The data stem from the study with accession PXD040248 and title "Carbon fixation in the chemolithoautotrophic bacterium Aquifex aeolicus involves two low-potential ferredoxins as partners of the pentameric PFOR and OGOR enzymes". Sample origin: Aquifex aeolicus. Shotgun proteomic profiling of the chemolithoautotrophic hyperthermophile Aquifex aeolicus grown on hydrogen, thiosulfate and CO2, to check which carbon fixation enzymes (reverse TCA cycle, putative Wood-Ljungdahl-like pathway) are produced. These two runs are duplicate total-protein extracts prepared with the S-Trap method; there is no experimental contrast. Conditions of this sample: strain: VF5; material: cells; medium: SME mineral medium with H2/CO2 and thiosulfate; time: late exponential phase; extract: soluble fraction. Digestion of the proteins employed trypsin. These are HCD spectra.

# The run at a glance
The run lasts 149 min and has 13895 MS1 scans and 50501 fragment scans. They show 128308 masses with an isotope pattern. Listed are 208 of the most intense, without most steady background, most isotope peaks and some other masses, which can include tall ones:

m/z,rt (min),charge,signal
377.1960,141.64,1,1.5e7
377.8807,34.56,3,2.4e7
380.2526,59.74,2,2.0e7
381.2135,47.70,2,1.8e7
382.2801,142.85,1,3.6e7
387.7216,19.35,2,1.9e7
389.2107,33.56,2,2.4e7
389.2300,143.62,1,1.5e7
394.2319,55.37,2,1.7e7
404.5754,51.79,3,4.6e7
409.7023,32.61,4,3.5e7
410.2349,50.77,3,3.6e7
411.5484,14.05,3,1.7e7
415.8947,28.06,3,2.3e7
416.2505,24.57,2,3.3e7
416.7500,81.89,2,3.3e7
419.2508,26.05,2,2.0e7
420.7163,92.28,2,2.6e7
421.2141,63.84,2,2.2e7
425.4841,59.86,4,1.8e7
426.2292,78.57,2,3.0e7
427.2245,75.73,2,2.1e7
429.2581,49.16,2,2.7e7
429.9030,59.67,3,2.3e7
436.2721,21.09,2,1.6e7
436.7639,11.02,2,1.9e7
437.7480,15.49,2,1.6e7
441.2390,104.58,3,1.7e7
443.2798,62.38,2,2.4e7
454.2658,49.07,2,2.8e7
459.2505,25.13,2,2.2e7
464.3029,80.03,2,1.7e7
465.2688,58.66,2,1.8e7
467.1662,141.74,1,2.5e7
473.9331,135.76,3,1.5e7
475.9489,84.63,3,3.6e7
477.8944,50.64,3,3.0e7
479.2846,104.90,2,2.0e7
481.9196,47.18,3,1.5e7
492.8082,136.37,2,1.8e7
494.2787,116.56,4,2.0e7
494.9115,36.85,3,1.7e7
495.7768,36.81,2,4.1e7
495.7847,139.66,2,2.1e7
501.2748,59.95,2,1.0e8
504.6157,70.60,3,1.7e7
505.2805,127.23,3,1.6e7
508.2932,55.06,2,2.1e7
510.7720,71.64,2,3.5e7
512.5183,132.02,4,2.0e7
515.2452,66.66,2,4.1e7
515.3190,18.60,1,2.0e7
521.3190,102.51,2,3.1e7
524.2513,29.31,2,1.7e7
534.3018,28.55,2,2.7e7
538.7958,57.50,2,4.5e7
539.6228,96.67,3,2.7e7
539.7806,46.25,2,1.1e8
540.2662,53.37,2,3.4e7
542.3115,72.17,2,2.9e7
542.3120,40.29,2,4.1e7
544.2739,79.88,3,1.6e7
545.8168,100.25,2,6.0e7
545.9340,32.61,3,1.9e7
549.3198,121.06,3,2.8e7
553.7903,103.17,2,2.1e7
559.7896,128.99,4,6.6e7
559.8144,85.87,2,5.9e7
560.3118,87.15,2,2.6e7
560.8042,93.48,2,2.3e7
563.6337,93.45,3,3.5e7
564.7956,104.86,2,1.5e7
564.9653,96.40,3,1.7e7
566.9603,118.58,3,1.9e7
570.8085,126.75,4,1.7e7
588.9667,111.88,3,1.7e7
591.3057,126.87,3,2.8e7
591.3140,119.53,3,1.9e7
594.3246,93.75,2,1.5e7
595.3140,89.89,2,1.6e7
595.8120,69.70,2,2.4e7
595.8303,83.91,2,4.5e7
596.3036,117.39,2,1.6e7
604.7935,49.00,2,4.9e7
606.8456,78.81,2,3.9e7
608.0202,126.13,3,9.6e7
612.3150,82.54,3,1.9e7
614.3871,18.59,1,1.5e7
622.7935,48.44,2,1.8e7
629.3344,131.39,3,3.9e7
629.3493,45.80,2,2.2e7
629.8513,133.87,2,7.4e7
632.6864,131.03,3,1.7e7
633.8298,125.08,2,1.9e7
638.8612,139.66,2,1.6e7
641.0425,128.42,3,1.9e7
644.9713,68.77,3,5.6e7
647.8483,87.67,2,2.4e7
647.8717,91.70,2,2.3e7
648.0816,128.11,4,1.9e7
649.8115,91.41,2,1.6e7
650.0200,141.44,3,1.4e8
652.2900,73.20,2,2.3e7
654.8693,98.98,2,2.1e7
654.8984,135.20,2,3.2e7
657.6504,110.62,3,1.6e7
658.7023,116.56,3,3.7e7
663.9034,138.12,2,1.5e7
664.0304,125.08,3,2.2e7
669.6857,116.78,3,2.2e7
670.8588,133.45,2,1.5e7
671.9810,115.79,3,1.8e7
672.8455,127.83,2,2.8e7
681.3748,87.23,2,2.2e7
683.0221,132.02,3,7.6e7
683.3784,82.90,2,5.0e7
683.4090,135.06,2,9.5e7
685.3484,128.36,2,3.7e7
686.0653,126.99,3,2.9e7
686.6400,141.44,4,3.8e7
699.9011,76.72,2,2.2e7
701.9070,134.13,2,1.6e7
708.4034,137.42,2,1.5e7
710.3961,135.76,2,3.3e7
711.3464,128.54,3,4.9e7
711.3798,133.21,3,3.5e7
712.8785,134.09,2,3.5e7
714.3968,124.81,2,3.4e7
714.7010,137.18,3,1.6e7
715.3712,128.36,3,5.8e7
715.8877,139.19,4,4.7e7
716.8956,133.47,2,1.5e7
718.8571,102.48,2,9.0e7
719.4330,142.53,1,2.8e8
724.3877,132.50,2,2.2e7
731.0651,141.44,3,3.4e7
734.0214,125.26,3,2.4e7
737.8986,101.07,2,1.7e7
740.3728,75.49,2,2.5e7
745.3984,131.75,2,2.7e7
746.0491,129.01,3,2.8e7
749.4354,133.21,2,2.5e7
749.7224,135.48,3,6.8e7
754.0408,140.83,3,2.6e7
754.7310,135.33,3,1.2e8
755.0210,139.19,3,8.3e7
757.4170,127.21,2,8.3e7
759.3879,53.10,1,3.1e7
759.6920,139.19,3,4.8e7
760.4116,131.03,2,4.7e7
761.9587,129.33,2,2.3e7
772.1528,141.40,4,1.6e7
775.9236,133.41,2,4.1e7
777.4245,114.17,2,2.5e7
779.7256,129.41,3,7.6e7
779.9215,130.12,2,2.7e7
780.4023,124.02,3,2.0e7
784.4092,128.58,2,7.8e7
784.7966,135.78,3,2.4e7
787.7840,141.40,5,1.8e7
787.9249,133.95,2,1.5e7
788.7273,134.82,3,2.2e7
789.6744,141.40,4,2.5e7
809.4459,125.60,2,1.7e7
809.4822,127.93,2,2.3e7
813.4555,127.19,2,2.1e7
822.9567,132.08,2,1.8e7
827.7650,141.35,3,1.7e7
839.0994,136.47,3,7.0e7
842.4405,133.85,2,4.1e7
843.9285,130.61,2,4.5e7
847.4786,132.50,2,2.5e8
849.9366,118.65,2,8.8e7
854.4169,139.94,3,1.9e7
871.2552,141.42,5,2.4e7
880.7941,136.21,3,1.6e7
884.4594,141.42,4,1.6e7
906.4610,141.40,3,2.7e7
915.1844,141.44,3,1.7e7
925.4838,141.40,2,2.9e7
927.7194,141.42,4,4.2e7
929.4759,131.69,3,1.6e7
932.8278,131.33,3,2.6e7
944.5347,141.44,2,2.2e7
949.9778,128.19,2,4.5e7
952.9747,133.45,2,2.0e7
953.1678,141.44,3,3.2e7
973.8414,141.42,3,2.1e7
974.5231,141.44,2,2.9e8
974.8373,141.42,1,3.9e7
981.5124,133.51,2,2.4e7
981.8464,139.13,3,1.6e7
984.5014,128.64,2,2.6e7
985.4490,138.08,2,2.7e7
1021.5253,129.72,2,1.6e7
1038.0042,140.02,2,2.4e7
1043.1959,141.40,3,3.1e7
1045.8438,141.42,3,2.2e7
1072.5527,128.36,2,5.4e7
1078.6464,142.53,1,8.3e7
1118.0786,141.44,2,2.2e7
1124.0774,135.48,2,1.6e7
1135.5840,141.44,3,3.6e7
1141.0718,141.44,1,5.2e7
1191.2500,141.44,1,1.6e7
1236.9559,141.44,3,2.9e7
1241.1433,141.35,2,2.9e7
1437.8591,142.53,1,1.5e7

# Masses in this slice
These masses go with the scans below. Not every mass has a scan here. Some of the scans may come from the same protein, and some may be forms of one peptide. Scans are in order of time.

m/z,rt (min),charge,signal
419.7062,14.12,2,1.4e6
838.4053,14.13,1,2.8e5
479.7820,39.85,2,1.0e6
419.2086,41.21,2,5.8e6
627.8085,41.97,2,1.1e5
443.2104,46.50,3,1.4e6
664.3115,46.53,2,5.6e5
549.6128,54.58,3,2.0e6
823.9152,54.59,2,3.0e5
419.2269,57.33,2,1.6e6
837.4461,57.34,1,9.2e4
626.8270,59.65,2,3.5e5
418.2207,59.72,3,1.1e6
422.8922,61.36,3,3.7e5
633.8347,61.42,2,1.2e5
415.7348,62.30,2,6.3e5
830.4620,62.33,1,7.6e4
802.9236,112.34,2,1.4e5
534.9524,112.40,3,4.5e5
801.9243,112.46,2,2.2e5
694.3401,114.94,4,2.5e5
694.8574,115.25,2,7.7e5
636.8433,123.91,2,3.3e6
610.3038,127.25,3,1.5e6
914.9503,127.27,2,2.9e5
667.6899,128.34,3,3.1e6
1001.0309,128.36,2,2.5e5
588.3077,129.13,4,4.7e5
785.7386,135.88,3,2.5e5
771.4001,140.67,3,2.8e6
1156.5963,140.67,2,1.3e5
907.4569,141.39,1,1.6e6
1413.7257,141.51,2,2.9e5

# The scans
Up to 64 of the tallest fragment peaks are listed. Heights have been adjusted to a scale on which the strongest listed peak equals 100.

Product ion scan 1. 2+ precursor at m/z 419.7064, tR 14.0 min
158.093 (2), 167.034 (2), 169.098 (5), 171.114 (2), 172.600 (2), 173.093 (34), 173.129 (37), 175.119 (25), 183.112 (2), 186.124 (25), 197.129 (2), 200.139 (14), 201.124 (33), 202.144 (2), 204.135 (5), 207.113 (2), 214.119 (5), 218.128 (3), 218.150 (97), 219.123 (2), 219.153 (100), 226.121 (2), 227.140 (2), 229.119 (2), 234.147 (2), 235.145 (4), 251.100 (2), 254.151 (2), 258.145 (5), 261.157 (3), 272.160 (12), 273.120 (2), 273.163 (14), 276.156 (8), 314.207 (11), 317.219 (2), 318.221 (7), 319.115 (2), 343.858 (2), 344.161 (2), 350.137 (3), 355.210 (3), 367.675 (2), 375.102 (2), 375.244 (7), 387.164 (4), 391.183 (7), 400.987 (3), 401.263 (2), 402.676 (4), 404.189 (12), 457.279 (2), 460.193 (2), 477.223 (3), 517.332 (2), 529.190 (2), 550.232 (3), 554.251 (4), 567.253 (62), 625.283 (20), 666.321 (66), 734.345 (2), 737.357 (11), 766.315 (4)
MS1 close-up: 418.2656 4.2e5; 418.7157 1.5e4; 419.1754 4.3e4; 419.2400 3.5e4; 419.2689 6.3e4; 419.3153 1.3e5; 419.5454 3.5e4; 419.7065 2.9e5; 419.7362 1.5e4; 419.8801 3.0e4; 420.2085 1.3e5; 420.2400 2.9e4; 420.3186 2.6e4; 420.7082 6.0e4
Leading candidate: TAVYNDR
How sure: 0.99
From: Phenylalanine--tRNA ligase beta subunit (pheT, O67620)
Ions assigned: {"666.321": "y5", "567.253": "y4", "173.093": "b2", "175.119": "y1", "404.189": "y3", "272.160": "b3", "737.357": "y6", "387.164": "y3-NH3", "158.093": "y1-NH3", "254.151": "b3-H2O", "273.120": "y2-NH3"}

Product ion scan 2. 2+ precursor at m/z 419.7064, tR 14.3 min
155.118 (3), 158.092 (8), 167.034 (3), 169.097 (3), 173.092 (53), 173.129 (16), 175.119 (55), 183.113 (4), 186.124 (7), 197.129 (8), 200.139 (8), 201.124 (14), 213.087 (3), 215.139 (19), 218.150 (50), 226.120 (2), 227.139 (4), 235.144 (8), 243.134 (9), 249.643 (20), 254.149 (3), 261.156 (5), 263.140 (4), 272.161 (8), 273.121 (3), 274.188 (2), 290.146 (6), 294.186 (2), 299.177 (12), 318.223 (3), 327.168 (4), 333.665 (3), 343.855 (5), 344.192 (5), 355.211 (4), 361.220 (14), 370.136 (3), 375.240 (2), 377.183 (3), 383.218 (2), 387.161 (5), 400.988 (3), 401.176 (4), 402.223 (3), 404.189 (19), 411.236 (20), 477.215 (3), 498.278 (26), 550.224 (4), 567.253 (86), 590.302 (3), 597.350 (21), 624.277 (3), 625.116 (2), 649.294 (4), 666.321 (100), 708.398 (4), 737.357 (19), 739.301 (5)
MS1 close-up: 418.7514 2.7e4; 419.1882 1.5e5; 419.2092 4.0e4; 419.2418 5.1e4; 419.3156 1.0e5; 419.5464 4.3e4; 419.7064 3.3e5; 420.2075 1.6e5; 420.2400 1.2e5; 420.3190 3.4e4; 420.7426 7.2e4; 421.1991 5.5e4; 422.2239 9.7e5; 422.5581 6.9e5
The same precursor as scan 1 and at about the same time. The peaks in common include that scan's b2, b3, y1, y3, y4, y5 and y6.
Leading candidate: TAVYNDR
How sure: 0.99
From: Phenylalanine--tRNA ligase beta subunit (pheT, O67620)
Ions assigned: {"666.321": "y5", "567.253": "y4", "175.119": "y1", "173.092": "b2", "404.189": "y3", "737.357": "y6", "272.161": "b3", "158.092": "y1-NH3", "235.144": "VY-CO internal", "290.146": "y2", "387.161": "y3-NH3", "550.224": "y4-NH3", "649.294": "y5-NH3", "263.140": "VY internal", "377.183": "VYN internal", "273.121": "y2-NH3", "254.149": "b3-H2O", "333.665": "y5 2+"}

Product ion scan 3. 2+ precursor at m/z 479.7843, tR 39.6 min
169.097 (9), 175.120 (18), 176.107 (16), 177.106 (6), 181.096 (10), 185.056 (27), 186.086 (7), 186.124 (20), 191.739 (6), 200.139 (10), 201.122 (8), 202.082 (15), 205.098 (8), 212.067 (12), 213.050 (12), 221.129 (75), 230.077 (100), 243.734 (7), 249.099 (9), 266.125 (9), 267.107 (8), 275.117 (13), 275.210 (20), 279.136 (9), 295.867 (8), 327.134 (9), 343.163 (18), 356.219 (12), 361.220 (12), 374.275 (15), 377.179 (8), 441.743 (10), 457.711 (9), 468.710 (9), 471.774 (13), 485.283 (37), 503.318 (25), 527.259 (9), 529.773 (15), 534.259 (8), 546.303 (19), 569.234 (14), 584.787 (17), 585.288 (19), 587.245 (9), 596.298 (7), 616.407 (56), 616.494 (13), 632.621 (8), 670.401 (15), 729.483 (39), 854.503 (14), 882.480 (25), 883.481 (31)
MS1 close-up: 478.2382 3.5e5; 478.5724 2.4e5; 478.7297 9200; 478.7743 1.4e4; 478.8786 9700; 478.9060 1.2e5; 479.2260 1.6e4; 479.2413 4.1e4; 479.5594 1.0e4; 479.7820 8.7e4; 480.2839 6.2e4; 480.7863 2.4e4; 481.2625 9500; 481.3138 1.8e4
Leading candidate: DNLLEVKK
How sure: 0.98
From: Phenylalanine--tRNA ligase beta subunit (pheT, O67620)
Ions assigned: {"230.077": "b2", "616.407": "y5", "729.483": "y6", "503.318": "y4", "275.210": "y2", "585.288": "b5", "343.163": "b3", "202.082": "a2", "374.275": "y3", "213.050": "b2-NH3", "212.067": "b2-H2O", "356.219": "LLE internal"}

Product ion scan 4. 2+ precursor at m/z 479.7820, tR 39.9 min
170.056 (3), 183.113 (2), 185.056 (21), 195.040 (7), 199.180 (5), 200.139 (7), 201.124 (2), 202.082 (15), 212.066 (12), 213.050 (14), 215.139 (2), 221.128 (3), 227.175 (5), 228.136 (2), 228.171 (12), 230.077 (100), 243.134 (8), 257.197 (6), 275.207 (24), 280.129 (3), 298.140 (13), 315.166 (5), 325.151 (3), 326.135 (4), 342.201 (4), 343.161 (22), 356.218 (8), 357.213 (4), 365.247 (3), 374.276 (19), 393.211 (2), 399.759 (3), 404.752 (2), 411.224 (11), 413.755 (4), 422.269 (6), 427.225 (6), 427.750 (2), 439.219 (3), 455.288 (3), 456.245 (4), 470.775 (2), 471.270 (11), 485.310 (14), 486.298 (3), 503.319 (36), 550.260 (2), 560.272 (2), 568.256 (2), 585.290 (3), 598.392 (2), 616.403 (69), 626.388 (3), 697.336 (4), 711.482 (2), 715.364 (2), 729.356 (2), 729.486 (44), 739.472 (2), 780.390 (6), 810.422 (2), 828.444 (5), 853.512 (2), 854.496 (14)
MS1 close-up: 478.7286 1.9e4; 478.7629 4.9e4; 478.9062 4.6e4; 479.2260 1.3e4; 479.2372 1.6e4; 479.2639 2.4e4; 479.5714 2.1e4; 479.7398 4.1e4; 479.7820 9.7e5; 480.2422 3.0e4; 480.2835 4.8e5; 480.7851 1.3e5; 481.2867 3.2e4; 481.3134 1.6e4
Same precursor as scan 3 and at about the same time. The peaks in common include scan 3's b2, b3, b5, y2, y3, y4, y5 and y6.
Leading candidate: DNLLEVKK
How sure: 0.99
From: Phenylalanine--tRNA ligase beta subunit (pheT, O67620)
Ions assigned: {"230.077": "b2", "616.403": "y5", "729.486": "y6", "503.319": "y4", "275.207": "y2", "343.161": "b3", "374.276": "y3", "202.082": "a2", "213.050": "b2-NH3", "485.310": "y4-H2O", "228.171": "VK internal", "212.066": "b2-H2O", "471.270": "prec-NH3 2+", "356.218": "LLE internal", "243.134": "LE internal", "200.139": "NL-CO internal", "257.197": "y2-H2O", "422.269": "y7 2+", "227.175": "LL internal", "315.166": "a3", "199.180": "LL-CO internal", "342.201": "LEV internal", "357.213": "EVK internal", "413.755": "y7-NH3 2+", "326.135": "b3-NH3", "456.245": "b4", "439.219": "b4-NH3", "585.290": "b5", "365.247": "y6 2+", "325.151": "b3-H2O", "455.288": "LLEV internal", "228.136": "NL internal", "470.775": "prec-H2O 2+", "598.392": "y5-H2O", "215.139": "LE-CO internal", "568.256": "b5-NH3", "711.482": "y6-H2O"}

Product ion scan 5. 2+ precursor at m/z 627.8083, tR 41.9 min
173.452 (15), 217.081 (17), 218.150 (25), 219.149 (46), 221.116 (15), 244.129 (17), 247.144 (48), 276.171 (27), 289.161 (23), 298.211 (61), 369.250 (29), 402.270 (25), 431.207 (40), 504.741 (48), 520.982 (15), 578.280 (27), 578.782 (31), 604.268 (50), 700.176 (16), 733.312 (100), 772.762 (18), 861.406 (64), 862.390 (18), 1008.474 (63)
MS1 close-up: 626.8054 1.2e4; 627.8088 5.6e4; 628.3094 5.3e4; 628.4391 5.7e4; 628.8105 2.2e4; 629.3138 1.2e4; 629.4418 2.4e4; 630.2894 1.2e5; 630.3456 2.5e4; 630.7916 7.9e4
Leading candidate: VFFKEGEENR
How sure: 0.99
From: Phenylalanine--tRNA ligase beta subunit (pheT, O67620)
Ions assigned: {"733.312": "y6", "861.406": "y7", "1008.474": "y8", "604.268": "y5", "247.144": "b2", "504.741": "y8 2+", "219.149": "a2", "431.207": "y7 2+", "578.782": "y9 2+ isotope", "578.280": "y9 2+", "276.171": "FK internal", "289.161": "y2"}

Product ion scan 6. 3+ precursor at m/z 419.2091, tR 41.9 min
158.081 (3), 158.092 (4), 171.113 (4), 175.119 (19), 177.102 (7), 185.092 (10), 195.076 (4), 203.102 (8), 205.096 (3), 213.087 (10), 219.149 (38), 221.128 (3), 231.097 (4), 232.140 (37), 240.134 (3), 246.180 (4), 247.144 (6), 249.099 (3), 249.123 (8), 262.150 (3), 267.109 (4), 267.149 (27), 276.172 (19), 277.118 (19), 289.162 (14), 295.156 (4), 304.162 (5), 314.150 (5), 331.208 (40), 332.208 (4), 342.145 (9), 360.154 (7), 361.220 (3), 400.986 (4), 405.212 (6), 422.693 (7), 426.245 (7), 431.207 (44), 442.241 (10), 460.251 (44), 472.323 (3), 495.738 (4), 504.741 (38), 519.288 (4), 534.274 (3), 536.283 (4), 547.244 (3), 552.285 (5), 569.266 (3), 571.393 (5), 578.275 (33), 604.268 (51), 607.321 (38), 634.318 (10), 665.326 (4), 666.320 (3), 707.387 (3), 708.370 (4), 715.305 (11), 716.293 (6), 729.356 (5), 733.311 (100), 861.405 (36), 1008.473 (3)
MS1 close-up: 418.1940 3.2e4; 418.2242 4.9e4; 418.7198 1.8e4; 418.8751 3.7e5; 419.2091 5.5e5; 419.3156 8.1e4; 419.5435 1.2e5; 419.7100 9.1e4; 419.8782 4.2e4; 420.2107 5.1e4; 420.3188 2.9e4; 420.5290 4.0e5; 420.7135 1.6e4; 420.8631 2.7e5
Leading candidate: VFFKEGEENR as its M+1 isotope
How sure: 0.99
From: Phenylalanine--tRNA ligase beta subunit (pheT, O67620)
Ions assigned: {"733.311": "y6", "604.268": "y5", "431.207": "y7 2+", "219.149": "a2", "504.741": "y8 2+", "861.405": "y7", "578.275": "y9 2+", "175.119": "y1", "276.172": "FK internal", "289.162": "y2", "715.305": "y6-H2O", "634.318": "b5-NH3", "422.693": "y7-NH3 2+", "247.144": "b2", "405.212": "FKE internal", "552.285": "FFKE internal", "708.370": "b6", "158.092": "y1-NH3", "495.738": "y8-H2O 2+", "547.244": "y4", "569.266": "y9-H2O 2+", "1008.473": "y8"}

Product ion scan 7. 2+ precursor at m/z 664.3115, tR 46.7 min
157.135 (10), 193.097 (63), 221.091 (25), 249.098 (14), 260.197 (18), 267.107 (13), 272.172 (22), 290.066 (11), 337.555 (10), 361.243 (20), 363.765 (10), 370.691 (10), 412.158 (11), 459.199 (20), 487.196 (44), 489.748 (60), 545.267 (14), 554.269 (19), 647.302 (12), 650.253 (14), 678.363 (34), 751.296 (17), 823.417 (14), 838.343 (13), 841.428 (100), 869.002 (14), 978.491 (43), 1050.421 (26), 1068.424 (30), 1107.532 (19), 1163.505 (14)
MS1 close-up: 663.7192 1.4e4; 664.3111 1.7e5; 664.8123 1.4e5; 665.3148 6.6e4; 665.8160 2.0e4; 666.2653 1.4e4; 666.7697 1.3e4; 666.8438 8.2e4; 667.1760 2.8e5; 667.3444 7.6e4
Leading candidate: GYEHYTSETLK
How sure: 0.99
From: Phenylalanine--tRNA ligase beta subunit (pheT, O67620)
Ions assigned: {"841.428": "y7", "193.097": "a2", "489.748": "y8 2+", "487.196": "b4", "978.491": "y8", "678.363": "y6", "1068.424": "b9", "1050.421": "b9-H2O", "221.091": "b2", "361.243": "y3", "459.199": "a4", "554.269": "y9 2+", "1107.532": "y9", "260.197": "y2", "751.296": "b6", "1163.505": "b10-H2O", "650.253": "b5", "249.098": "EH-H2O internal", "545.267": "y9-H2O 2+", "823.417": "y7-H2O", "267.107": "EH internal", "838.343": "b7"}

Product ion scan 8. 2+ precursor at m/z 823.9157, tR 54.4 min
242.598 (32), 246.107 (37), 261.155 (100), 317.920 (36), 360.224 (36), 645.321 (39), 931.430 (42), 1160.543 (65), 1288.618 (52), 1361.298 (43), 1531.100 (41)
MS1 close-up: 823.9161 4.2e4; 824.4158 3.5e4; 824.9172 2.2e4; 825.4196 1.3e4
Leading candidate: TGSLKDEEANELVNK
How sure: 0.90
From: Phenylalanine--tRNA ligase beta subunit (pheT, O67620)
Ions assigned: {"261.155": "y2", "1160.543": "y10", "1288.618": "y11", "931.430": "b9", "246.107": "b3", "360.224": "y3"}

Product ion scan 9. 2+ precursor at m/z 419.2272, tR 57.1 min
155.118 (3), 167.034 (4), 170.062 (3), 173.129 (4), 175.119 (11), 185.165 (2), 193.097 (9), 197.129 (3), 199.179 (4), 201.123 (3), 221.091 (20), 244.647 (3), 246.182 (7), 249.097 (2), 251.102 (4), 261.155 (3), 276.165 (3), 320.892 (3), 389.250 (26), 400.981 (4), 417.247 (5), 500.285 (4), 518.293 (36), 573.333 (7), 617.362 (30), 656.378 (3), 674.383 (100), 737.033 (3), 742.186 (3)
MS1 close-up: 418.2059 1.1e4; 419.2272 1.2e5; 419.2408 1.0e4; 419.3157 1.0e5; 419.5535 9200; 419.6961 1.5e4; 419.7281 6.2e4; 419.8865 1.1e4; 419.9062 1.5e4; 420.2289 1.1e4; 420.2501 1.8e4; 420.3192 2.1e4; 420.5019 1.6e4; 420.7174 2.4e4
Leading candidate: YGVELRT
How sure: 0.99
From: Phenylalanine--tRNA ligase beta subunit (pheT, O67620)
Ions assigned: {"674.383": "y6", "518.293": "y4", "617.362": "y5", "389.250": "y3", "221.091": "b2", "193.097": "a2", "500.285": "y4-H2O", "276.165": "y2", "656.378": "y6-H2O"}

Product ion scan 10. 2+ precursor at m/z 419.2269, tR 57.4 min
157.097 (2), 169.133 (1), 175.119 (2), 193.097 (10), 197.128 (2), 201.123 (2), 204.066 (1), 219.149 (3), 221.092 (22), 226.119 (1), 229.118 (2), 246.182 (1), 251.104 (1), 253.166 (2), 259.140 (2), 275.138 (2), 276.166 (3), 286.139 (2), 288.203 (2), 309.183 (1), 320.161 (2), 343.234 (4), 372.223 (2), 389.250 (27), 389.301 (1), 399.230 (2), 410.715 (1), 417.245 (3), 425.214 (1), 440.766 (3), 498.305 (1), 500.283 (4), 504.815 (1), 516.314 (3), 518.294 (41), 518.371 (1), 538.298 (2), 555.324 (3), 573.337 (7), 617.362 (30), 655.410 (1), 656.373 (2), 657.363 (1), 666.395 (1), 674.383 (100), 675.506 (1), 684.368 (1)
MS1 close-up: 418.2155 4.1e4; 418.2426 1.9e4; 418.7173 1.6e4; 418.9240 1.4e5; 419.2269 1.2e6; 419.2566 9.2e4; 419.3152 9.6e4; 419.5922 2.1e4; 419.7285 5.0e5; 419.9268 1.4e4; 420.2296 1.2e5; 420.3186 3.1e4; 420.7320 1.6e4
Same precursor as scan 9 and at about the same time. Shared peaks include scan 9's b2, y2, y3, y4, y5 and y6.
Leading candidate: YGVELRT
How sure: 0.99
From: Phenylalanine--tRNA ligase beta subunit (pheT, O67620)
Ions assigned: {"674.383": "y6", "518.294": "y4", "617.362": "y5", "389.250": "y3", "221.092": "b2", "193.097": "a2", "500.283": "y4-H2O", "276.166": "y2", "286.139": "GVE internal", "259.140": "y2-NH3", "229.118": "VE internal", "201.123": "VE-CO internal", "320.161": "b3", "372.223": "y3-NH3", "656.373": "y6-H2O", "157.097": "GV internal", "657.363": "y6-NH3", "309.183": "y5 2+", "410.715": "prec-NH3 2+", "498.305": "VELR internal"}

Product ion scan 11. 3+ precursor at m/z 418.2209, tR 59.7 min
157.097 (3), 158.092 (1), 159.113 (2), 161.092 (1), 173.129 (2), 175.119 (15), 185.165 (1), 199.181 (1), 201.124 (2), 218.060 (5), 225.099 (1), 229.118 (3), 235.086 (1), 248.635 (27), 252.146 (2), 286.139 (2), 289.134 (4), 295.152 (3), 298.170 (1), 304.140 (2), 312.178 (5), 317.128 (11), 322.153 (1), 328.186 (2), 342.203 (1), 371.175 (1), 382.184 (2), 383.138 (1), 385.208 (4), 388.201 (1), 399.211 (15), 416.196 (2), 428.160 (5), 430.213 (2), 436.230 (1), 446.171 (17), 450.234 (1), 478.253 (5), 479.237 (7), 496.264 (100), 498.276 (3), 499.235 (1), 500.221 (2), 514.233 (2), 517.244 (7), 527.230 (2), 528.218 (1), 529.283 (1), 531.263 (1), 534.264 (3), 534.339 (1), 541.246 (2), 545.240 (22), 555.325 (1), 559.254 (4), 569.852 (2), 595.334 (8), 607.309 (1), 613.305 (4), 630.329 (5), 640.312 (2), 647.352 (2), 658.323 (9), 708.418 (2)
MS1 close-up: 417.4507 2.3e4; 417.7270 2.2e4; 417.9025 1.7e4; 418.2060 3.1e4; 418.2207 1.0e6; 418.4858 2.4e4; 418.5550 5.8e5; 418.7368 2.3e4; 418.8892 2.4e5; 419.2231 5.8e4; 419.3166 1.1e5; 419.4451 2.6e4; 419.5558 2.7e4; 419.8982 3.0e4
Leading candidate: C(+57.02)GVEVLVPSHR
How sure: 0.99
From: Phenylalanine--tRNA ligase beta subunit (pheT, O67620)
Ions assigned: {"496.264": "y4", "248.635": "y4 2+", "545.240": "b5", "446.171": "b4", "399.211": "y3", "175.119": "y1", "317.128": "b3", "658.323": "b6", "595.334": "y5", "517.244": "a5", "479.237": "y4-NH3", "630.329": "a6", "218.060": "b2", "478.253": "y4-H2O", "428.160": "b4-H2O", "312.178": "y2", "385.208": "GVEV internal", "289.134": "a3", "229.118": "VE internal", "295.152": "y2-NH3", "157.097": "GV internal", "286.139": "GVE internal", "708.418": "y6", "328.186": "VEV internal", "382.184": "y3-NH3", "640.312": "b6-H2O", "527.230": "b5-H2O", "304.140": "PSH-H2O internal", "201.124": "VE-CO internal", "158.092": "y1-NH3", "298.170": "y5 2+", "342.203": "EVL internal", "225.099": "SH internal", "322.153": "PSH internal"}

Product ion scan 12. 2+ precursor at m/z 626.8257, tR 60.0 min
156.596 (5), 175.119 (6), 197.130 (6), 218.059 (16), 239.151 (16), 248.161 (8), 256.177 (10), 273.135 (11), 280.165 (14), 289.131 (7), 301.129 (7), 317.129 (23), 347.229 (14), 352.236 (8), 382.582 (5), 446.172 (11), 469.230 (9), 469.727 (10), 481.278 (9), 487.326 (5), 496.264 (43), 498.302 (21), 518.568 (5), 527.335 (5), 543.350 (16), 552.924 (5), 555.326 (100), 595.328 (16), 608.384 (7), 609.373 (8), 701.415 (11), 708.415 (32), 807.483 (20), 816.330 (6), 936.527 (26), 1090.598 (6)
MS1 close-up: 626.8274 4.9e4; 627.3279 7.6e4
Same neutral mass as scan 11, at another charge and at about the same time. The peaks in common include that scan's b2, b3, b4, y1, y4, y5 and y6.
Leading candidate: C(+57.02)GVEVLVPSHR
How sure: 0.99
From: Phenylalanine--tRNA ligase beta subunit (pheT, O67620)
Ions assigned: {"496.264": "y4", "708.415": "y6", "936.527": "y8", "317.129": "b3", "807.483": "y7", "218.059": "b2", "595.328": "y5", "446.172": "b4", "289.131": "a3", "175.119": "y1"}

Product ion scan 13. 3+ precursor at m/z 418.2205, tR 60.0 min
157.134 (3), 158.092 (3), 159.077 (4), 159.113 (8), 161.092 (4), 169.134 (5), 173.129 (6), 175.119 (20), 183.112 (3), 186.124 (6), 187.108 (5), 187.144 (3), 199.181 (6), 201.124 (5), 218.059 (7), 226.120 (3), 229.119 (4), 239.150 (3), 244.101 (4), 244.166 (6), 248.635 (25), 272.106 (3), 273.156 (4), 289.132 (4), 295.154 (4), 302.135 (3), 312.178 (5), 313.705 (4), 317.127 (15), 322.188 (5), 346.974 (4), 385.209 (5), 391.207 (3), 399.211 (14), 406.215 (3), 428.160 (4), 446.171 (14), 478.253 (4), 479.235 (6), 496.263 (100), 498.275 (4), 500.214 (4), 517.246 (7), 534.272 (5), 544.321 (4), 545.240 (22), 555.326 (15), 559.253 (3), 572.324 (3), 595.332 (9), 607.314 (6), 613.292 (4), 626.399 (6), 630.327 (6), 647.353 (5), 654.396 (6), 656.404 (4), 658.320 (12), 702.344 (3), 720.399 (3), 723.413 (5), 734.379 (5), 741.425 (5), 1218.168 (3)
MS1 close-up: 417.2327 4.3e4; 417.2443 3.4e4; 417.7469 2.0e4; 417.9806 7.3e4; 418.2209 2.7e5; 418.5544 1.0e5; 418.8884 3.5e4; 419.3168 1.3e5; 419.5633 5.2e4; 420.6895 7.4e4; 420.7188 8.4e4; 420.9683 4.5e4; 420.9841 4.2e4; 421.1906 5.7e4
Same precursor as scan 11 and at about the same time. Shared peaks include that scan's b5, b6, y1, y2, y3, y4, y4 2+ and y5.
Leading candidate: C(+57.02)GVEVLVPSHR
How sure: 0.99
From: Phenylalanine--tRNA ligase beta subunit (pheT, O67620)
Ions assigned: {"496.263": "y4", "248.635": "y4 2+", "545.240": "b5", "175.119": "y1", "317.127": "b3", "399.211": "y3", "446.171": "b4", "658.320": "b6", "595.332": "y5", "517.246": "a5", "218.059": "b2", "479.235": "y4-NH3", "630.327": "a6", "312.178": "y2", "385.209": "GVEV internal", "201.124": "VE-CO internal", "289.132": "a3", "428.160": "b4-H2O", "478.253": "y4-H2O", "295.154": "y2-NH3", "229.119": "VE internal", "158.092": "y1-NH3"}

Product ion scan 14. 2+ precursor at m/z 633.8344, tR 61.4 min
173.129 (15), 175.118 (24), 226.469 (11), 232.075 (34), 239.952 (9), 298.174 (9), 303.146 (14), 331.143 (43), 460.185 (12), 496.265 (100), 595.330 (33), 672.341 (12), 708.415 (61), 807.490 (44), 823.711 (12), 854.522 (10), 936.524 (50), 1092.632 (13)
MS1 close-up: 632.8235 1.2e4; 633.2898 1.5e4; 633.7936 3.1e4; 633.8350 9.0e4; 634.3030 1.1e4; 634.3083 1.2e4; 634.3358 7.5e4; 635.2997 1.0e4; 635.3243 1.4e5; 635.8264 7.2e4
Relative to scan 11, this peptide measures about 14.01 Da heavier. Shared peaks include scan 11's y1, y4, y5, y5 2+ and y6. Moved by the same mass: that scan's b2 to 232.075, b3 to 331.143, b4 to 460.185, b6 to 672.341.
Leading candidate: C(+71.04)GVEVLVPSHR
How sure: 0.90
From: Phenylalanine--tRNA ligase beta subunit (pheT, O67620)
Ions assigned: {"496.265": "y4", "708.415": "y6", "936.524": "y8", "807.490": "y7", "331.143": "b3", "232.075": "b2", "595.330": "y5", "175.118": "y1", "303.146": "a3", "1092.632": "y10", "460.185": "b4", "672.341": "b6", "298.174": "y5 2+"}

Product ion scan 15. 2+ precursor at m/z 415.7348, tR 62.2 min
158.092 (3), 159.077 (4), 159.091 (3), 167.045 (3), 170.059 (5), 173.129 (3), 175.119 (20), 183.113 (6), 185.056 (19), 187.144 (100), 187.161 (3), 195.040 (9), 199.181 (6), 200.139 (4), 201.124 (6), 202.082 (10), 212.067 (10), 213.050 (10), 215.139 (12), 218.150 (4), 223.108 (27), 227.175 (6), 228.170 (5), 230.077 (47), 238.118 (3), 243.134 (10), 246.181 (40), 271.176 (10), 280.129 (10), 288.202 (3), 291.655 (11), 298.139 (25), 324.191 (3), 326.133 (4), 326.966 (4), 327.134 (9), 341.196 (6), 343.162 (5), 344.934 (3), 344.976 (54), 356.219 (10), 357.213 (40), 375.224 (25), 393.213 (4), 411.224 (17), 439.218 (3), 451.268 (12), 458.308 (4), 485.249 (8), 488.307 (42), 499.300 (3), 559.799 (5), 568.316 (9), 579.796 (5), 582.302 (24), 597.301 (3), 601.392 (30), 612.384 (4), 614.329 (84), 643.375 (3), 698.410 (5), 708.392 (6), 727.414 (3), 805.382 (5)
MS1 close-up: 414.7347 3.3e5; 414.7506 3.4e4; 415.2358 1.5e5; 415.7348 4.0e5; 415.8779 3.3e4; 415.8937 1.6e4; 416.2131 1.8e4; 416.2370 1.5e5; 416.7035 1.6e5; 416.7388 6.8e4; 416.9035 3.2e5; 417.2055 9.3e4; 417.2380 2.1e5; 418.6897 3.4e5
Compared with scan 4, this peptide measures about 128.09 Da lighter. Recurring here: scan 4's b2 and b3. Shifted by that mass: that scan's y3 to 246.181 (y2 here), y4 to 375.224 (y3 here), y5 to 488.307 (y4 here), y6 to 601.392 (y5 here).
Leading candidate: DNLLEVK
How sure: 0.98
From: Phenylalanine--tRNA ligase beta subunit (pheT, O67620)
Ions assigned: {"230.077": "b2", "488.307": "y4", "357.213": "y3-H2O", "246.181": "y2", "601.392": "y5", "375.224": "y3", "356.219": "LLE internal", "202.082": "a2", "212.067": "b2-H2O", "213.050": "b2-NH3", "228.170": "y2-H2O", "698.410": "y6-NH3", "343.162": "b3", "326.133": "b3-NH3", "439.218": "b4-NH3"}

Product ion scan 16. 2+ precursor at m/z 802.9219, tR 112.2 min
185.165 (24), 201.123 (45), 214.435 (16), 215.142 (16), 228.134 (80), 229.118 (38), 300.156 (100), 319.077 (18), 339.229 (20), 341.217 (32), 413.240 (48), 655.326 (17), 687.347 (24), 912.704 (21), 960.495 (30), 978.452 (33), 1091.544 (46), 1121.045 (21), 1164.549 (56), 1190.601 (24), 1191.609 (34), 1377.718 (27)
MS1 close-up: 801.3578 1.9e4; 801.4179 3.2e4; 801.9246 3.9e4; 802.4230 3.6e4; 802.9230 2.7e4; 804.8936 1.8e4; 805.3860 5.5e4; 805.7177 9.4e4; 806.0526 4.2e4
Leading candidate: DIALVMDKELDVNK as its M+2 isotope
How sure: 0.85
Other possibilities: something unlisted 0.15
From: Phenylalanine--tRNA ligase beta subunit (pheT, O67620)
Ions assigned: {"300.156": "b3", "413.240": "b4", "1091.544": "y9", "201.123": "a2", "229.118": "b2", "1191.609": "y10 isotope", "960.495": "y8", "1190.601": "y10"}

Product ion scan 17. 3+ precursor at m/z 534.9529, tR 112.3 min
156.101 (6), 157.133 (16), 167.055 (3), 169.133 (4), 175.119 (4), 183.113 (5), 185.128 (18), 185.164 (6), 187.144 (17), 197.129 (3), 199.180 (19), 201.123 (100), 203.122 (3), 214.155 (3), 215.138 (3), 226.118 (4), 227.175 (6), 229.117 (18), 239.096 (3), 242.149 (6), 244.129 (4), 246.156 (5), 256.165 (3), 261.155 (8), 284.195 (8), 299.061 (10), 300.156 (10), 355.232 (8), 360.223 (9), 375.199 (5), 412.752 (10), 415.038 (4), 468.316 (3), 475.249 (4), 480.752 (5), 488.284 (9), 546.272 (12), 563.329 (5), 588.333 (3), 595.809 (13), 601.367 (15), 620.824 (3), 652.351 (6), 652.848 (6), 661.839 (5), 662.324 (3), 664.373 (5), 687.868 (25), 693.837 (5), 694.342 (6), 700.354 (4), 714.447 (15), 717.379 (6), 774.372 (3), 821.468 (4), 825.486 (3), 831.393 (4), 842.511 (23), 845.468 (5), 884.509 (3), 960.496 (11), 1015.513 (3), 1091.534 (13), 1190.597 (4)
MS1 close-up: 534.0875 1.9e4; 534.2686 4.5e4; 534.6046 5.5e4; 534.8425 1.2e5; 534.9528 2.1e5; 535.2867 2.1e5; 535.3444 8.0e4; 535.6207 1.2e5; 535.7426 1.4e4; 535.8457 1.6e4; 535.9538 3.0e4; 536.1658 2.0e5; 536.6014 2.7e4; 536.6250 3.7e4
Leading candidate: DIALVMDKELDVNK
How sure: 0.99
From: Phenylalanine--tRNA ligase beta subunit (pheT, O67620)
Ions assigned: {"201.123": "a2", "687.868": "y12 2+", "185.128": "IA internal", "229.117": "b2", "157.133": "IA-CO internal", "595.809": "y10 2+", "1091.534": "y9", "546.272": "y9 2+", "960.496": "y8", "300.156": "b3", "360.223": "y3", "284.195": "ALV internal", "261.155": "y2", "717.379": "y6", "652.848": "y11 2+ isotope", "652.351": "y11 2+", "480.752": "y8 2+", "845.468": "y7", "244.129": "y2-NH3", "1190.597": "y10", "475.249": "y4", "700.354": "y6-NH3", "588.333": "y5", "1015.513": "b9"}
Probably mixed in: LIQILIEAR, 2+, precursor 534.84. Ions: y1 175.119, b2 227.175, y2 246.156, b3 355.232, y3 375.199, b4 468.316, y4 488.284, y5 601.367, y6 714.447, y7 842.511

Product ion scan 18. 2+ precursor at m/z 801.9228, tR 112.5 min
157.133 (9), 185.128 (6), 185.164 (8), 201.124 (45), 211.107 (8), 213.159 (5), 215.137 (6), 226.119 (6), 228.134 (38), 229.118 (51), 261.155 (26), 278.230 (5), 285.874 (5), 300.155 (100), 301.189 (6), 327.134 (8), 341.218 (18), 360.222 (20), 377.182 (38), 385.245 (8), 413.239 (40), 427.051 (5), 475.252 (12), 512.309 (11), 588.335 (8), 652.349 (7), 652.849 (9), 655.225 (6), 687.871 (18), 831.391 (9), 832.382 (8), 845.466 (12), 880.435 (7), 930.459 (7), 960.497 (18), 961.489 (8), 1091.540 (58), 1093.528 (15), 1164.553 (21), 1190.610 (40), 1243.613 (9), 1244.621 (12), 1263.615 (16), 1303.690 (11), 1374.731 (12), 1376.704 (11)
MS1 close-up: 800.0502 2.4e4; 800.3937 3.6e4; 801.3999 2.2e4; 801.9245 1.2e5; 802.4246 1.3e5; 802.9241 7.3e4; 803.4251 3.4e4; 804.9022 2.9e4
Same neutral mass as scan 17, at another charge and at about the same time. The peaks in common include scan 17's y4, y5, y7, y8, y9, y10, y11 2+ and y12 2+.
Leading candidate: DIALVMDKELDVNK
How sure: 0.99
From: Phenylalanine--tRNA ligase beta subunit (pheT, O67620)
Ions assigned: {"300.155": "b3", "1091.540": "y9", "229.118": "b2", "201.124": "a2", "1190.610": "y10", "413.239": "b4", "261.155": "y2", "360.222": "y3", "687.871": "y12 2+", "960.497": "y8", "475.252": "y4", "845.466": "y7", "1374.731": "y12", "1244.621": "b11 isotope", "512.309": "b5", "1303.690": "y11", "1243.613": "b11", "652.849": "y11 2+ isotope", "157.133": "IA-CO internal", "588.335": "y5", "385.245": "a4", "211.107": "b2-H2O", "185.164": "LV-CO internal", "652.349": "y11 2+", "185.128": "IA internal", "213.159": "LV internal"}

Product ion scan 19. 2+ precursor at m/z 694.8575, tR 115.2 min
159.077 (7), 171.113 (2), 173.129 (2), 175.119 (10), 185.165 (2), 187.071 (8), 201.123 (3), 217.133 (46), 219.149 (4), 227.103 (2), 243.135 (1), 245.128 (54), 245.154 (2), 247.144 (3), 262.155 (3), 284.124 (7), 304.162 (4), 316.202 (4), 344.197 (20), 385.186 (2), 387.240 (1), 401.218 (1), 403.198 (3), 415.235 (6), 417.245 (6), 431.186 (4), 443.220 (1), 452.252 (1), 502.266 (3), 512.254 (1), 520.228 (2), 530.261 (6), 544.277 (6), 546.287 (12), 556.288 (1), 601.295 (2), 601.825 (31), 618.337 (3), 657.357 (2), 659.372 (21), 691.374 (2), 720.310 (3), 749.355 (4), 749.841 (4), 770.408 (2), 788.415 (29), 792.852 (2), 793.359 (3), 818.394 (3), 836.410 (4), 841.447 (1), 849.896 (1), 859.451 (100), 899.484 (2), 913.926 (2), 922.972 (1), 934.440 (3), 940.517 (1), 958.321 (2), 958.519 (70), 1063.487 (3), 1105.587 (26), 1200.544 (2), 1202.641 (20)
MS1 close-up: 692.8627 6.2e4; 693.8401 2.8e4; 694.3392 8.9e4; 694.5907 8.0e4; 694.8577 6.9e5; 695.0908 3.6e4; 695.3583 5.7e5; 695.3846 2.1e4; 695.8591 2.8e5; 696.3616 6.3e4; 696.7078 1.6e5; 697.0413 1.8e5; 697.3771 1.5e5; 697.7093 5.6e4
Leading candidate: GEPFVAEIEIER
How sure: 0.99
From: Phenylalanine--tRNA ligase beta subunit (pheT, O67620)
Ions assigned: {"859.451": "y7", "958.519": "y8", "245.128": "PF internal", "217.133": "PF-CO internal", "601.825": "y10 2+", "788.415": "y6", "1105.587": "y9", "659.372": "y5", "1202.641": "y10", "344.197": "PFV internal", "546.287": "y4", "175.119": "y1", "187.071": "b2", "159.077": "a2", "284.124": "b3", "530.261": "b5", "417.245": "y3", "415.235": "PFVA internal", "544.277": "PFVAE internal", "219.149": "FV-CO internal", "304.162": "y2", "502.266": "a5", "247.144": "FV internal", "770.408": "y6-H2O", "171.113": "VA internal", "227.103": "EP internal", "601.295": "b6", "657.357": "PFVAEI internal", "940.517": "y8-H2O", "512.254": "b5-H2O", "243.135": "EI internal", "841.447": "y7-H2O"}

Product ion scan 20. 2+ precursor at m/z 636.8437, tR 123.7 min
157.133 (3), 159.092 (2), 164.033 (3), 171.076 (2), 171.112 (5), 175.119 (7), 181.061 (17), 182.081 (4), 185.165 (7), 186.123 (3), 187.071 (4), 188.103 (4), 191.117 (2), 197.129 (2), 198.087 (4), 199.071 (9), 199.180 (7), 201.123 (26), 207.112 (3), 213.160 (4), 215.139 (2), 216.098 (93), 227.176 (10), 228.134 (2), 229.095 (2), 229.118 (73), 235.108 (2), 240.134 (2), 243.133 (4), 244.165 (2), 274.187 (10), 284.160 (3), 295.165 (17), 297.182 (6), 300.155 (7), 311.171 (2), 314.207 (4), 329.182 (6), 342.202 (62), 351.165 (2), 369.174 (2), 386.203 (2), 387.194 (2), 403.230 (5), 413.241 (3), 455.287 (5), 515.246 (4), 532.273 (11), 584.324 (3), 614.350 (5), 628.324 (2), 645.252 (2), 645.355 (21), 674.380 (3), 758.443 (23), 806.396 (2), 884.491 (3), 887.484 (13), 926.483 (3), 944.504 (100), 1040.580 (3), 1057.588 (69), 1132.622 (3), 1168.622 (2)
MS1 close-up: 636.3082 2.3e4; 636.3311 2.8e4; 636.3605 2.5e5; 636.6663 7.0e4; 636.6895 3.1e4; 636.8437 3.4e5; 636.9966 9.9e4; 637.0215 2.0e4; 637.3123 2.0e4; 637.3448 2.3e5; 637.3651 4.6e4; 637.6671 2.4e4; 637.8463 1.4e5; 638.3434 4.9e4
Leading candidate: SQIGELLEEVR
How sure: 0.99
From: Phenylalanine--tRNA ligase beta subunit (pheT, O67620)
Ions assigned: {"944.504": "y8", "216.098": "b2", "229.118": "EV internal", "1057.588": "y9", "201.123": "EV-CO internal", "758.443": "y6", "645.355": "y5", "887.484": "y7", "532.273": "y4", "227.176": "LL internal", "274.187": "y2", "199.071": "b2-NH3", "175.119": "y1", "199.180": "LL-CO internal", "300.155": "IGE internal", "329.182": "b3", "403.230": "y3", "171.112": "IG internal", "187.071": "GE internal", "243.133": "EL internal", "188.103": "a2", "515.246": "b5", "198.087": "b2-H2O", "413.241": "IGEL internal", "584.324": "y10-H2O 2+", "1168.622": "y10-NH3", "215.139": "EL-CO internal", "386.203": "b4", "369.174": "b4-NH3", "628.324": "b6", "311.171": "b3-H2O"}

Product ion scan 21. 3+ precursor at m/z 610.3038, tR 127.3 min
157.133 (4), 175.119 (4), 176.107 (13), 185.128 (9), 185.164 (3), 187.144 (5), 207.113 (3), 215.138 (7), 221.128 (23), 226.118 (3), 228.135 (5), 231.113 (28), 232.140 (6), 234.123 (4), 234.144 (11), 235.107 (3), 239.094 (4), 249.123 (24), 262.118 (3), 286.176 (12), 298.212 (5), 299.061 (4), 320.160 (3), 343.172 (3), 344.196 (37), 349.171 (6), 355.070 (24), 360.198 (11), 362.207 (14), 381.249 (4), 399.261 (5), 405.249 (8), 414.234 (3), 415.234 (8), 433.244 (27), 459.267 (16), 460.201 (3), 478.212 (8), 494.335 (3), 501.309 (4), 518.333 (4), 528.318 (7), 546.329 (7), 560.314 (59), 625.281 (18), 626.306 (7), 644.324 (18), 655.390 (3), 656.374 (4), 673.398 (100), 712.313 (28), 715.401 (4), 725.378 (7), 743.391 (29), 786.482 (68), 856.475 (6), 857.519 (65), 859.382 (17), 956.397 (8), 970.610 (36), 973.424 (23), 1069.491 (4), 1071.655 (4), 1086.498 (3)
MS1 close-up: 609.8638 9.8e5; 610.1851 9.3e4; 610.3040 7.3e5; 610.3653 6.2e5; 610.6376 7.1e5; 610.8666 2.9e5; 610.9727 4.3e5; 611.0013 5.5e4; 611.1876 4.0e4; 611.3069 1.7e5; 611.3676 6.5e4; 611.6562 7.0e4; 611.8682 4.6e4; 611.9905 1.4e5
Leading candidate: DKGLTEVINFSFEDSK
How sure: 0.99
From: Phenylalanine--tRNA ligase beta subunit (pheT, O67620)
Ions assigned: {"743.391": "b7", "712.313": "y6", "973.424": "y8", "644.324": "b6", "625.281": "y5", "859.382": "y7", "234.144": "y2", "478.212": "y4", "956.397": "y8-NH3", "725.378": "b7-H2O", "856.475": "b8", "349.171": "y3", "1069.491": "y9-NH3", "715.401": "a7", "1086.498": "y9", "226.118": "b2-H2O", "414.234": "b4", "460.201": "y4-H2O"}
Probably mixed in: FTLAILTVQGR, 2+, precursor 609.86. Ions: y1 175.119, y2 232.140, b2 249.123, y3 360.198, b3 362.207, b4 433.244, y4 459.267, b5 546.329, y5 560.314, y6 673.398, y7 786.482, y8 857.519, y10 1071.655

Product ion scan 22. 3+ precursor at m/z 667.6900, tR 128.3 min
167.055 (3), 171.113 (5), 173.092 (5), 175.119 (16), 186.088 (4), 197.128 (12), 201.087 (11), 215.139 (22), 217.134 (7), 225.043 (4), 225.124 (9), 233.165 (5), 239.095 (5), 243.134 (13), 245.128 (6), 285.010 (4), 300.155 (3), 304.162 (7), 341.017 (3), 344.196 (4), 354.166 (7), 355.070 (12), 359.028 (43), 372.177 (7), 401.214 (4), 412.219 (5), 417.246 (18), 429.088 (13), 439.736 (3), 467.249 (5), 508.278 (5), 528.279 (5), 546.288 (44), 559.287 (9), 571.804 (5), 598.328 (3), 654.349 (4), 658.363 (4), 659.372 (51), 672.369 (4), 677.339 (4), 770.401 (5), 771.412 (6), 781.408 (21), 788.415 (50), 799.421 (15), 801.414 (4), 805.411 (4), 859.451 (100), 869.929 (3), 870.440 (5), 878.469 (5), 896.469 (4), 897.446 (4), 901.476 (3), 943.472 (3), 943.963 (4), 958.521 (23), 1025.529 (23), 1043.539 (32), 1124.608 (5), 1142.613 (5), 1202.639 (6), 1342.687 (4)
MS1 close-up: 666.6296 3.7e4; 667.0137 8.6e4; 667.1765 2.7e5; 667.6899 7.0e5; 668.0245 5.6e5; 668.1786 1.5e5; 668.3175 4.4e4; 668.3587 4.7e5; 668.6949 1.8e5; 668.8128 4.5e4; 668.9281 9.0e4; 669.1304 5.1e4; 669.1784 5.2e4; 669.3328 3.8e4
Against scan 19, this peptide measures about 612.35 Da heavier. Shared peaks include scan 19's y2, y3, y4, y5, y6, y7, y8 and y10. Shifted by that mass: scan 19's b2 to 799.421 (b7 here), b3 to 896.469 (b8 here), b5 to 1142.613 (b10 here).
Leading candidate: ELELKGEPFVAEIEIER
How sure: 0.99
From: Phenylalanine--tRNA ligase beta subunit (pheT, O67620)
Ions assigned: {"859.451": "y7", "659.372": "y5", "788.415": "y6", "546.288": "y4", "1043.539": "b9", "1025.529": "b9-H2O", "958.521": "y8", "215.139": "a2", "781.408": "b7-H2O", "417.246": "y3", "175.119": "y1", "799.421": "b7", "243.134": "b2", "201.087": "AE internal", "225.124": "b2-H2O", "372.177": "b3", "304.162": "y2", "354.166": "b3-H2O", "217.134": "PF-CO internal", "1202.639": "y10", "245.128": "PF internal", "171.113": "VA internal", "1142.613": "b10", "412.219": "KGEP internal", "770.401": "y6-H2O", "467.249": "b4-H2O", "173.092": "AE-CO internal", "528.279": "y4-H2O", "571.804": "b10 2+", "1124.608": "b10-H2O", "878.469": "b8-H2O", "1342.687": "b12", "344.196": "PFV internal", "896.469": "b8", "300.155": "VAE internal", "598.328": "b11-H2O 2+", "439.736": "b8-H2O 2+"}

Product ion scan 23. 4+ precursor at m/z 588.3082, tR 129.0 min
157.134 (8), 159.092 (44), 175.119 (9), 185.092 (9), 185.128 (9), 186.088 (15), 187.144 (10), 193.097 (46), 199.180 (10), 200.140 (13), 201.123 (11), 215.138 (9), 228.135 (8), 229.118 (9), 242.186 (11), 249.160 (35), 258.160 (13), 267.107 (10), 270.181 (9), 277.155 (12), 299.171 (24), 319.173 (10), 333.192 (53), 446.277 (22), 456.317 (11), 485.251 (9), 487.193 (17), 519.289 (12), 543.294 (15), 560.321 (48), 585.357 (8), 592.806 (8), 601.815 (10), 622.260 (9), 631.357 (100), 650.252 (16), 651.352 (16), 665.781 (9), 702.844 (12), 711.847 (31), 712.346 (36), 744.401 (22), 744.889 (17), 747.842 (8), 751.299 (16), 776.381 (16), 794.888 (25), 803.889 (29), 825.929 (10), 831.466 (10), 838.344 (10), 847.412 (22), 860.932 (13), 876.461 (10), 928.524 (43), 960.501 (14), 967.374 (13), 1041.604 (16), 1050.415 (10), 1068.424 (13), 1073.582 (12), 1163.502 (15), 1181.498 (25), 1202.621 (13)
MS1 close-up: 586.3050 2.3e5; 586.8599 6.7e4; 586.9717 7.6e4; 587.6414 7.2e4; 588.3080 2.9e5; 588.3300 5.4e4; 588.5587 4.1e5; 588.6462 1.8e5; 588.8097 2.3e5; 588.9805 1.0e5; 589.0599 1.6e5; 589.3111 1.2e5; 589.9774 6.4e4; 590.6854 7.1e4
Against scan 7, this peptide measures about 1022.60 Da heavier. Recurring here: scan 7's b4, b5, b6, b7 and b9.
Leading candidate: GYEHYTSETLKLPSIANLWK
How sure: 0.99
From: Phenylalanine--tRNA ligase beta subunit (pheT, O67620)
Ions assigned: {"631.357": "y5", "333.192": "y2", "560.321": "y4", "193.097": "a2", "159.092": "immonium W", "928.524": "y8", "712.346": "b12 2+ isotope", "711.847": "b12 2+", "803.889": "b14 2+", "1181.498": "b10", "794.888": "b14-H2O 2+", "299.171": "IAN internal", "446.277": "y3", "487.193": "b4", "751.299": "b6", "1041.604": "y9", "650.252": "b5", "186.088": "AN internal", "543.294": "y4-NH3", "1163.502": "b10-H2O", "1068.424": "b9", "967.374": "b8", "200.140": "NL-CO internal", "702.844": "b12-H2O 2+", "456.317": "TLKL internal", "242.186": "LK internal", "201.123": "SI internal", "267.107": "EH internal", "831.466": "y7", "187.144": "TL-CO internal", "1050.415": "b9-H2O", "838.344": "b7", "185.092": "PS internal", "622.260": "a5", "215.138": "TL internal", "485.251": "ANLW internal", "185.128": "IA internal", "585.357": "y10 2+", "228.135": "NL internal", "157.134": "IA-CO internal"}
Probably mixed in: IYWVELLAGDKAEEK, 3+, precursor 588.65. Ions: b2 277.155, y7 776.381, y8 847.412, y9 960.501, y10 1073.582, y11 1202.621

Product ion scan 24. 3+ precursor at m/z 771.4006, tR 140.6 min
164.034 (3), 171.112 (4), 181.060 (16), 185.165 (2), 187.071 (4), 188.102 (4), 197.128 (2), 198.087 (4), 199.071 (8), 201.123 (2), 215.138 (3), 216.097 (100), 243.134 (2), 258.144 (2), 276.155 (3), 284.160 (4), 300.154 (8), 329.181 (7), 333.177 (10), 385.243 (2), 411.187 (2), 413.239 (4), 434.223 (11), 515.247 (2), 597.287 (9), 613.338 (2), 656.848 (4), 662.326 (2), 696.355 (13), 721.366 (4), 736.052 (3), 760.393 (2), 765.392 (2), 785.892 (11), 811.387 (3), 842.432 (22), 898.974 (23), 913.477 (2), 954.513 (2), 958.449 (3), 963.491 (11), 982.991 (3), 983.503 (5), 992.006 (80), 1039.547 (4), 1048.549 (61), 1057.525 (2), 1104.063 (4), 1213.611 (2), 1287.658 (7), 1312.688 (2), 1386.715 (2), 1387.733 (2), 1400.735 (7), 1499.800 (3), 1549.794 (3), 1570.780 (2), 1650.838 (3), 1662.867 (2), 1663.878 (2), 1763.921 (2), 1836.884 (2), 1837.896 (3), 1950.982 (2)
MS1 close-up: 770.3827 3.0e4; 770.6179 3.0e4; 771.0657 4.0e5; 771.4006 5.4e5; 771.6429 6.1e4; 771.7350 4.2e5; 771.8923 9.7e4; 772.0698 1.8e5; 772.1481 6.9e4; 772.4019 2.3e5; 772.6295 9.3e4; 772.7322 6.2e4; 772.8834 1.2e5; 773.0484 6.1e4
Leading candidate: SQIGELLEEVRVFDVYTGEK as its M+1 isotope
How sure: 0.99
From: Phenylalanine--tRNA ligase beta subunit (pheT, O67620)
Ions assigned: {"216.097": "b2", "992.006": "y17 2+", "1048.549": "y18 2+", "898.974": "y15 2+", "842.432": "y14 2+", "696.355": "y6", "434.223": "y4", "963.491": "y16 2+", "785.892": "y13 2+", "333.177": "y3", "597.287": "y5", "199.071": "b2-NH3", "300.154": "IGE internal", "329.181": "b3", "1039.547": "y18-H2O 2+", "721.366": "y12 2+", "656.848": "y11 2+", "188.102": "a2", "413.239": "IGEL internal", "187.071": "GE internal", "1104.063": "y19-NH3 2+", "171.112": "IG internal", "198.087": "b2-H2O", "811.387": "y7", "958.449": "y8", "276.155": "y2", "215.138": "EL-CO internal", "1570.780": "y13", "1312.688": "y11", "765.392": "prec-NH3 3+", "258.144": "y2-H2O", "1057.525": "y9", "243.134": "EL internal", "515.247": "b5", "1213.611": "y10"}

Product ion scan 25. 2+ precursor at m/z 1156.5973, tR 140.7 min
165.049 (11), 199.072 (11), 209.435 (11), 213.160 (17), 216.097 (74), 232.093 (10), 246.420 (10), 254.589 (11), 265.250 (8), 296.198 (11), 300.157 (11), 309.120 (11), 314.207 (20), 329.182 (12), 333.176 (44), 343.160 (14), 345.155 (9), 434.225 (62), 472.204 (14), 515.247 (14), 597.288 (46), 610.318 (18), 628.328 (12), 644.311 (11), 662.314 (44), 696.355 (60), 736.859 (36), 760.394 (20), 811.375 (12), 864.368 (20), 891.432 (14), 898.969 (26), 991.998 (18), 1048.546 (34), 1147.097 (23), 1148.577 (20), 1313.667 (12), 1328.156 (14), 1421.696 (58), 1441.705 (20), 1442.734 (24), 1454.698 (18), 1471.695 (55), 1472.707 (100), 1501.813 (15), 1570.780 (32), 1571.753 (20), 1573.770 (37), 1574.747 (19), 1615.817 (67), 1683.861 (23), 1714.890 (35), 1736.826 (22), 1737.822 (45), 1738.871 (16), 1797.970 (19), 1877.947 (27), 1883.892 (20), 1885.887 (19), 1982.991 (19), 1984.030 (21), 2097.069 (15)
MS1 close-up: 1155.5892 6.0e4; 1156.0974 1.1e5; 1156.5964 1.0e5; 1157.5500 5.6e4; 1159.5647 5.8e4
Leading candidate: SQIGELLEEVRVFDVYTGEK as its M+1 isotope
How sure: 0.99
From: Phenylalanine--tRNA ligase beta subunit (pheT, O67620)
Ions assigned: {"216.097": "b2", "1615.817": "b14", "434.225": "y4", "696.355": "y6", "597.288": "y5", "333.176": "y3", "1714.890": "b15", "1048.546": "y18 2+", "1570.780": "y13", "1877.947": "b16", "898.969": "y15 2+", "1147.097": "prec-H2O 2+", "1683.861": "y14", "1441.705": "y12", "1982.991": "y17", "610.318": "b6-H2O", "991.998": "y17 2+", "515.247": "b5", "329.182": "b3", "628.328": "b6", "811.375": "y7", "199.072": "b2-NH3"}

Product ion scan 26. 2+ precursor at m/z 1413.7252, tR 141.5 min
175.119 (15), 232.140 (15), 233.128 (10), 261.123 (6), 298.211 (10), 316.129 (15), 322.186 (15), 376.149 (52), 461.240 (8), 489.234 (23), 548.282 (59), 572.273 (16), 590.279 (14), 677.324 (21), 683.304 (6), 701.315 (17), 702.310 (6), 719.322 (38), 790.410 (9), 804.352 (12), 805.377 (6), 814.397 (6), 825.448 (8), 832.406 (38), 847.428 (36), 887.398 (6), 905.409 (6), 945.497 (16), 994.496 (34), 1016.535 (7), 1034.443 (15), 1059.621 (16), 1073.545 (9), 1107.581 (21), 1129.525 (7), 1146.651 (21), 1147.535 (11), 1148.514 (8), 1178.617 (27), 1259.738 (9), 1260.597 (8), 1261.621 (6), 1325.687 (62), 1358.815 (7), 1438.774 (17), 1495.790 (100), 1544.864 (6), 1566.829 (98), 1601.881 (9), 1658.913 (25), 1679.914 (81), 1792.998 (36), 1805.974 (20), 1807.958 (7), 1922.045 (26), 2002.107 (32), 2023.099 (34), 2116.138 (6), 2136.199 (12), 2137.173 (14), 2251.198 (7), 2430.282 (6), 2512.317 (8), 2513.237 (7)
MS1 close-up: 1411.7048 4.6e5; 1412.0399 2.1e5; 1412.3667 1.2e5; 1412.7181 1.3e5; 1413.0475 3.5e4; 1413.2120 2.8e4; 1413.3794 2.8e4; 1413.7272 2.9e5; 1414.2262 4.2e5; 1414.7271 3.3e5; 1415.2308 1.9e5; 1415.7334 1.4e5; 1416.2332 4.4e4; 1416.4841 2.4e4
Leading candidate: WEPYDLTEIIAGIFALFGLEPEFR
How sure: 0.99
From: Phenylalanine--tRNA ligase beta subunit (pheT, O67620)
Ions assigned: {"1495.790": "y13", "1566.829": "y14", "1679.914": "y15", "1325.687": "y11", "548.282": "y4", "376.149": "PYD internal", "719.322": "PYDLTE internal", "1792.998": "y16", "847.428": "y7", "994.496": "y8", "2023.099": "y18", "1178.617": "y10", "1922.045": "y17", "489.234": "PYDL internal", "677.324": "y5", "1107.581": "y9", "1438.774": "y12", "1034.443": "b8", "316.129": "b2", "175.119": "y1", "322.186": "y2", "590.279": "PYDLT internal", "804.352": "b6", "1147.535": "b9", "298.211": "IIA internal", "233.128": "PY-CO internal", "790.410": "y6", "2251.198": "y20", "1129.525": "b9-H2O", "261.123": "PY internal", "905.409": "b7", "887.398": "b7-H2O"}

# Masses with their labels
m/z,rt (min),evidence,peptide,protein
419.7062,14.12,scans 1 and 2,TAVYNDR,pheT
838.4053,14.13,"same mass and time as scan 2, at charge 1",TAVYNDR,pheT
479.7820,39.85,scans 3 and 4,DNLLEVKK,pheT
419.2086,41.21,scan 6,VFFKEGEENR as its M+1 isotope,pheT
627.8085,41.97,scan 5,VFFKEGEENR,pheT
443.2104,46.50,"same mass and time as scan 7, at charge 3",GYEHYTSETLK,pheT
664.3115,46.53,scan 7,GYEHYTSETLK,pheT
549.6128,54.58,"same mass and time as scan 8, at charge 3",TGSLKDEEANELVNK,pheT
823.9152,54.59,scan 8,TGSLKDEEANELVNK,pheT
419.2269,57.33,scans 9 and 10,YGVELRT,pheT
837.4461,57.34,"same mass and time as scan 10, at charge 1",YGVELRT,pheT
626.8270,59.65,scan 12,C(+57.02)GVEVLVPSHR,pheT
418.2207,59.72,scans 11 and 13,C(+57.02)GVEVLVPSHR,pheT
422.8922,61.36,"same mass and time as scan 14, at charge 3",C(+71.04)GVEVLVPSHR,pheT
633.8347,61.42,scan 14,C(+71.04)GVEVLVPSHR,pheT
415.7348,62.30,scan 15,DNLLEVK,pheT
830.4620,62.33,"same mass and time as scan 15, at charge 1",DNLLEVK,pheT
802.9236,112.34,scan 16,DIALVMDKELDVNK as its M+2 isotope,pheT
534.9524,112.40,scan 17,DIALVMDKELDVNK,pheT
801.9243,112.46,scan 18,DIALVMDKELDVNK,pheT
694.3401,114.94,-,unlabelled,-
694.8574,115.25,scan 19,GEPFVAEIEIER,pheT
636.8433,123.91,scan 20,SQIGELLEEVR,pheT
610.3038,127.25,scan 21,DKGLTEVINFSFEDSK,pheT
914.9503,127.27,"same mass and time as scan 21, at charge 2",DKGLTEVINFSFEDSK,pheT
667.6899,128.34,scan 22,ELELKGEPFVAEIEIER,pheT
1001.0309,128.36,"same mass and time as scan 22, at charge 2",ELELKGEPFVAEIEIER,pheT
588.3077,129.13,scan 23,GYEHYTSETLKLPSIANLWK,pheT
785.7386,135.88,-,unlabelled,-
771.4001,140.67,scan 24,SQIGELLEEVRVFDVYTGEK as its M+1 isotope,pheT
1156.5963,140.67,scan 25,SQIGELLEEVRVFDVYTGEK as its M+1 isotope,pheT
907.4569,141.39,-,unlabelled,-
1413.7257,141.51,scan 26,WEPYDLTEIIAGIFALFGLEPEFR,pheT

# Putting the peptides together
- Scans 1, 2, 3, 4, 5, 6, 7, 8, 9, 10, 11, 12, 13, 14, 15, 16, 17, 18, 19, 20, 21, 22, 23, 24, 25 and 26: 16 peptides of Phenylalanine--tRNA ligase beta subunit (pheT, O67620). These scans cover residues 435-445, 464-491, 495-510, 546-552, 566-575, 593-616, 651-667, 689-702, 709-728, 746-760 and 769-775 of its 775 residues.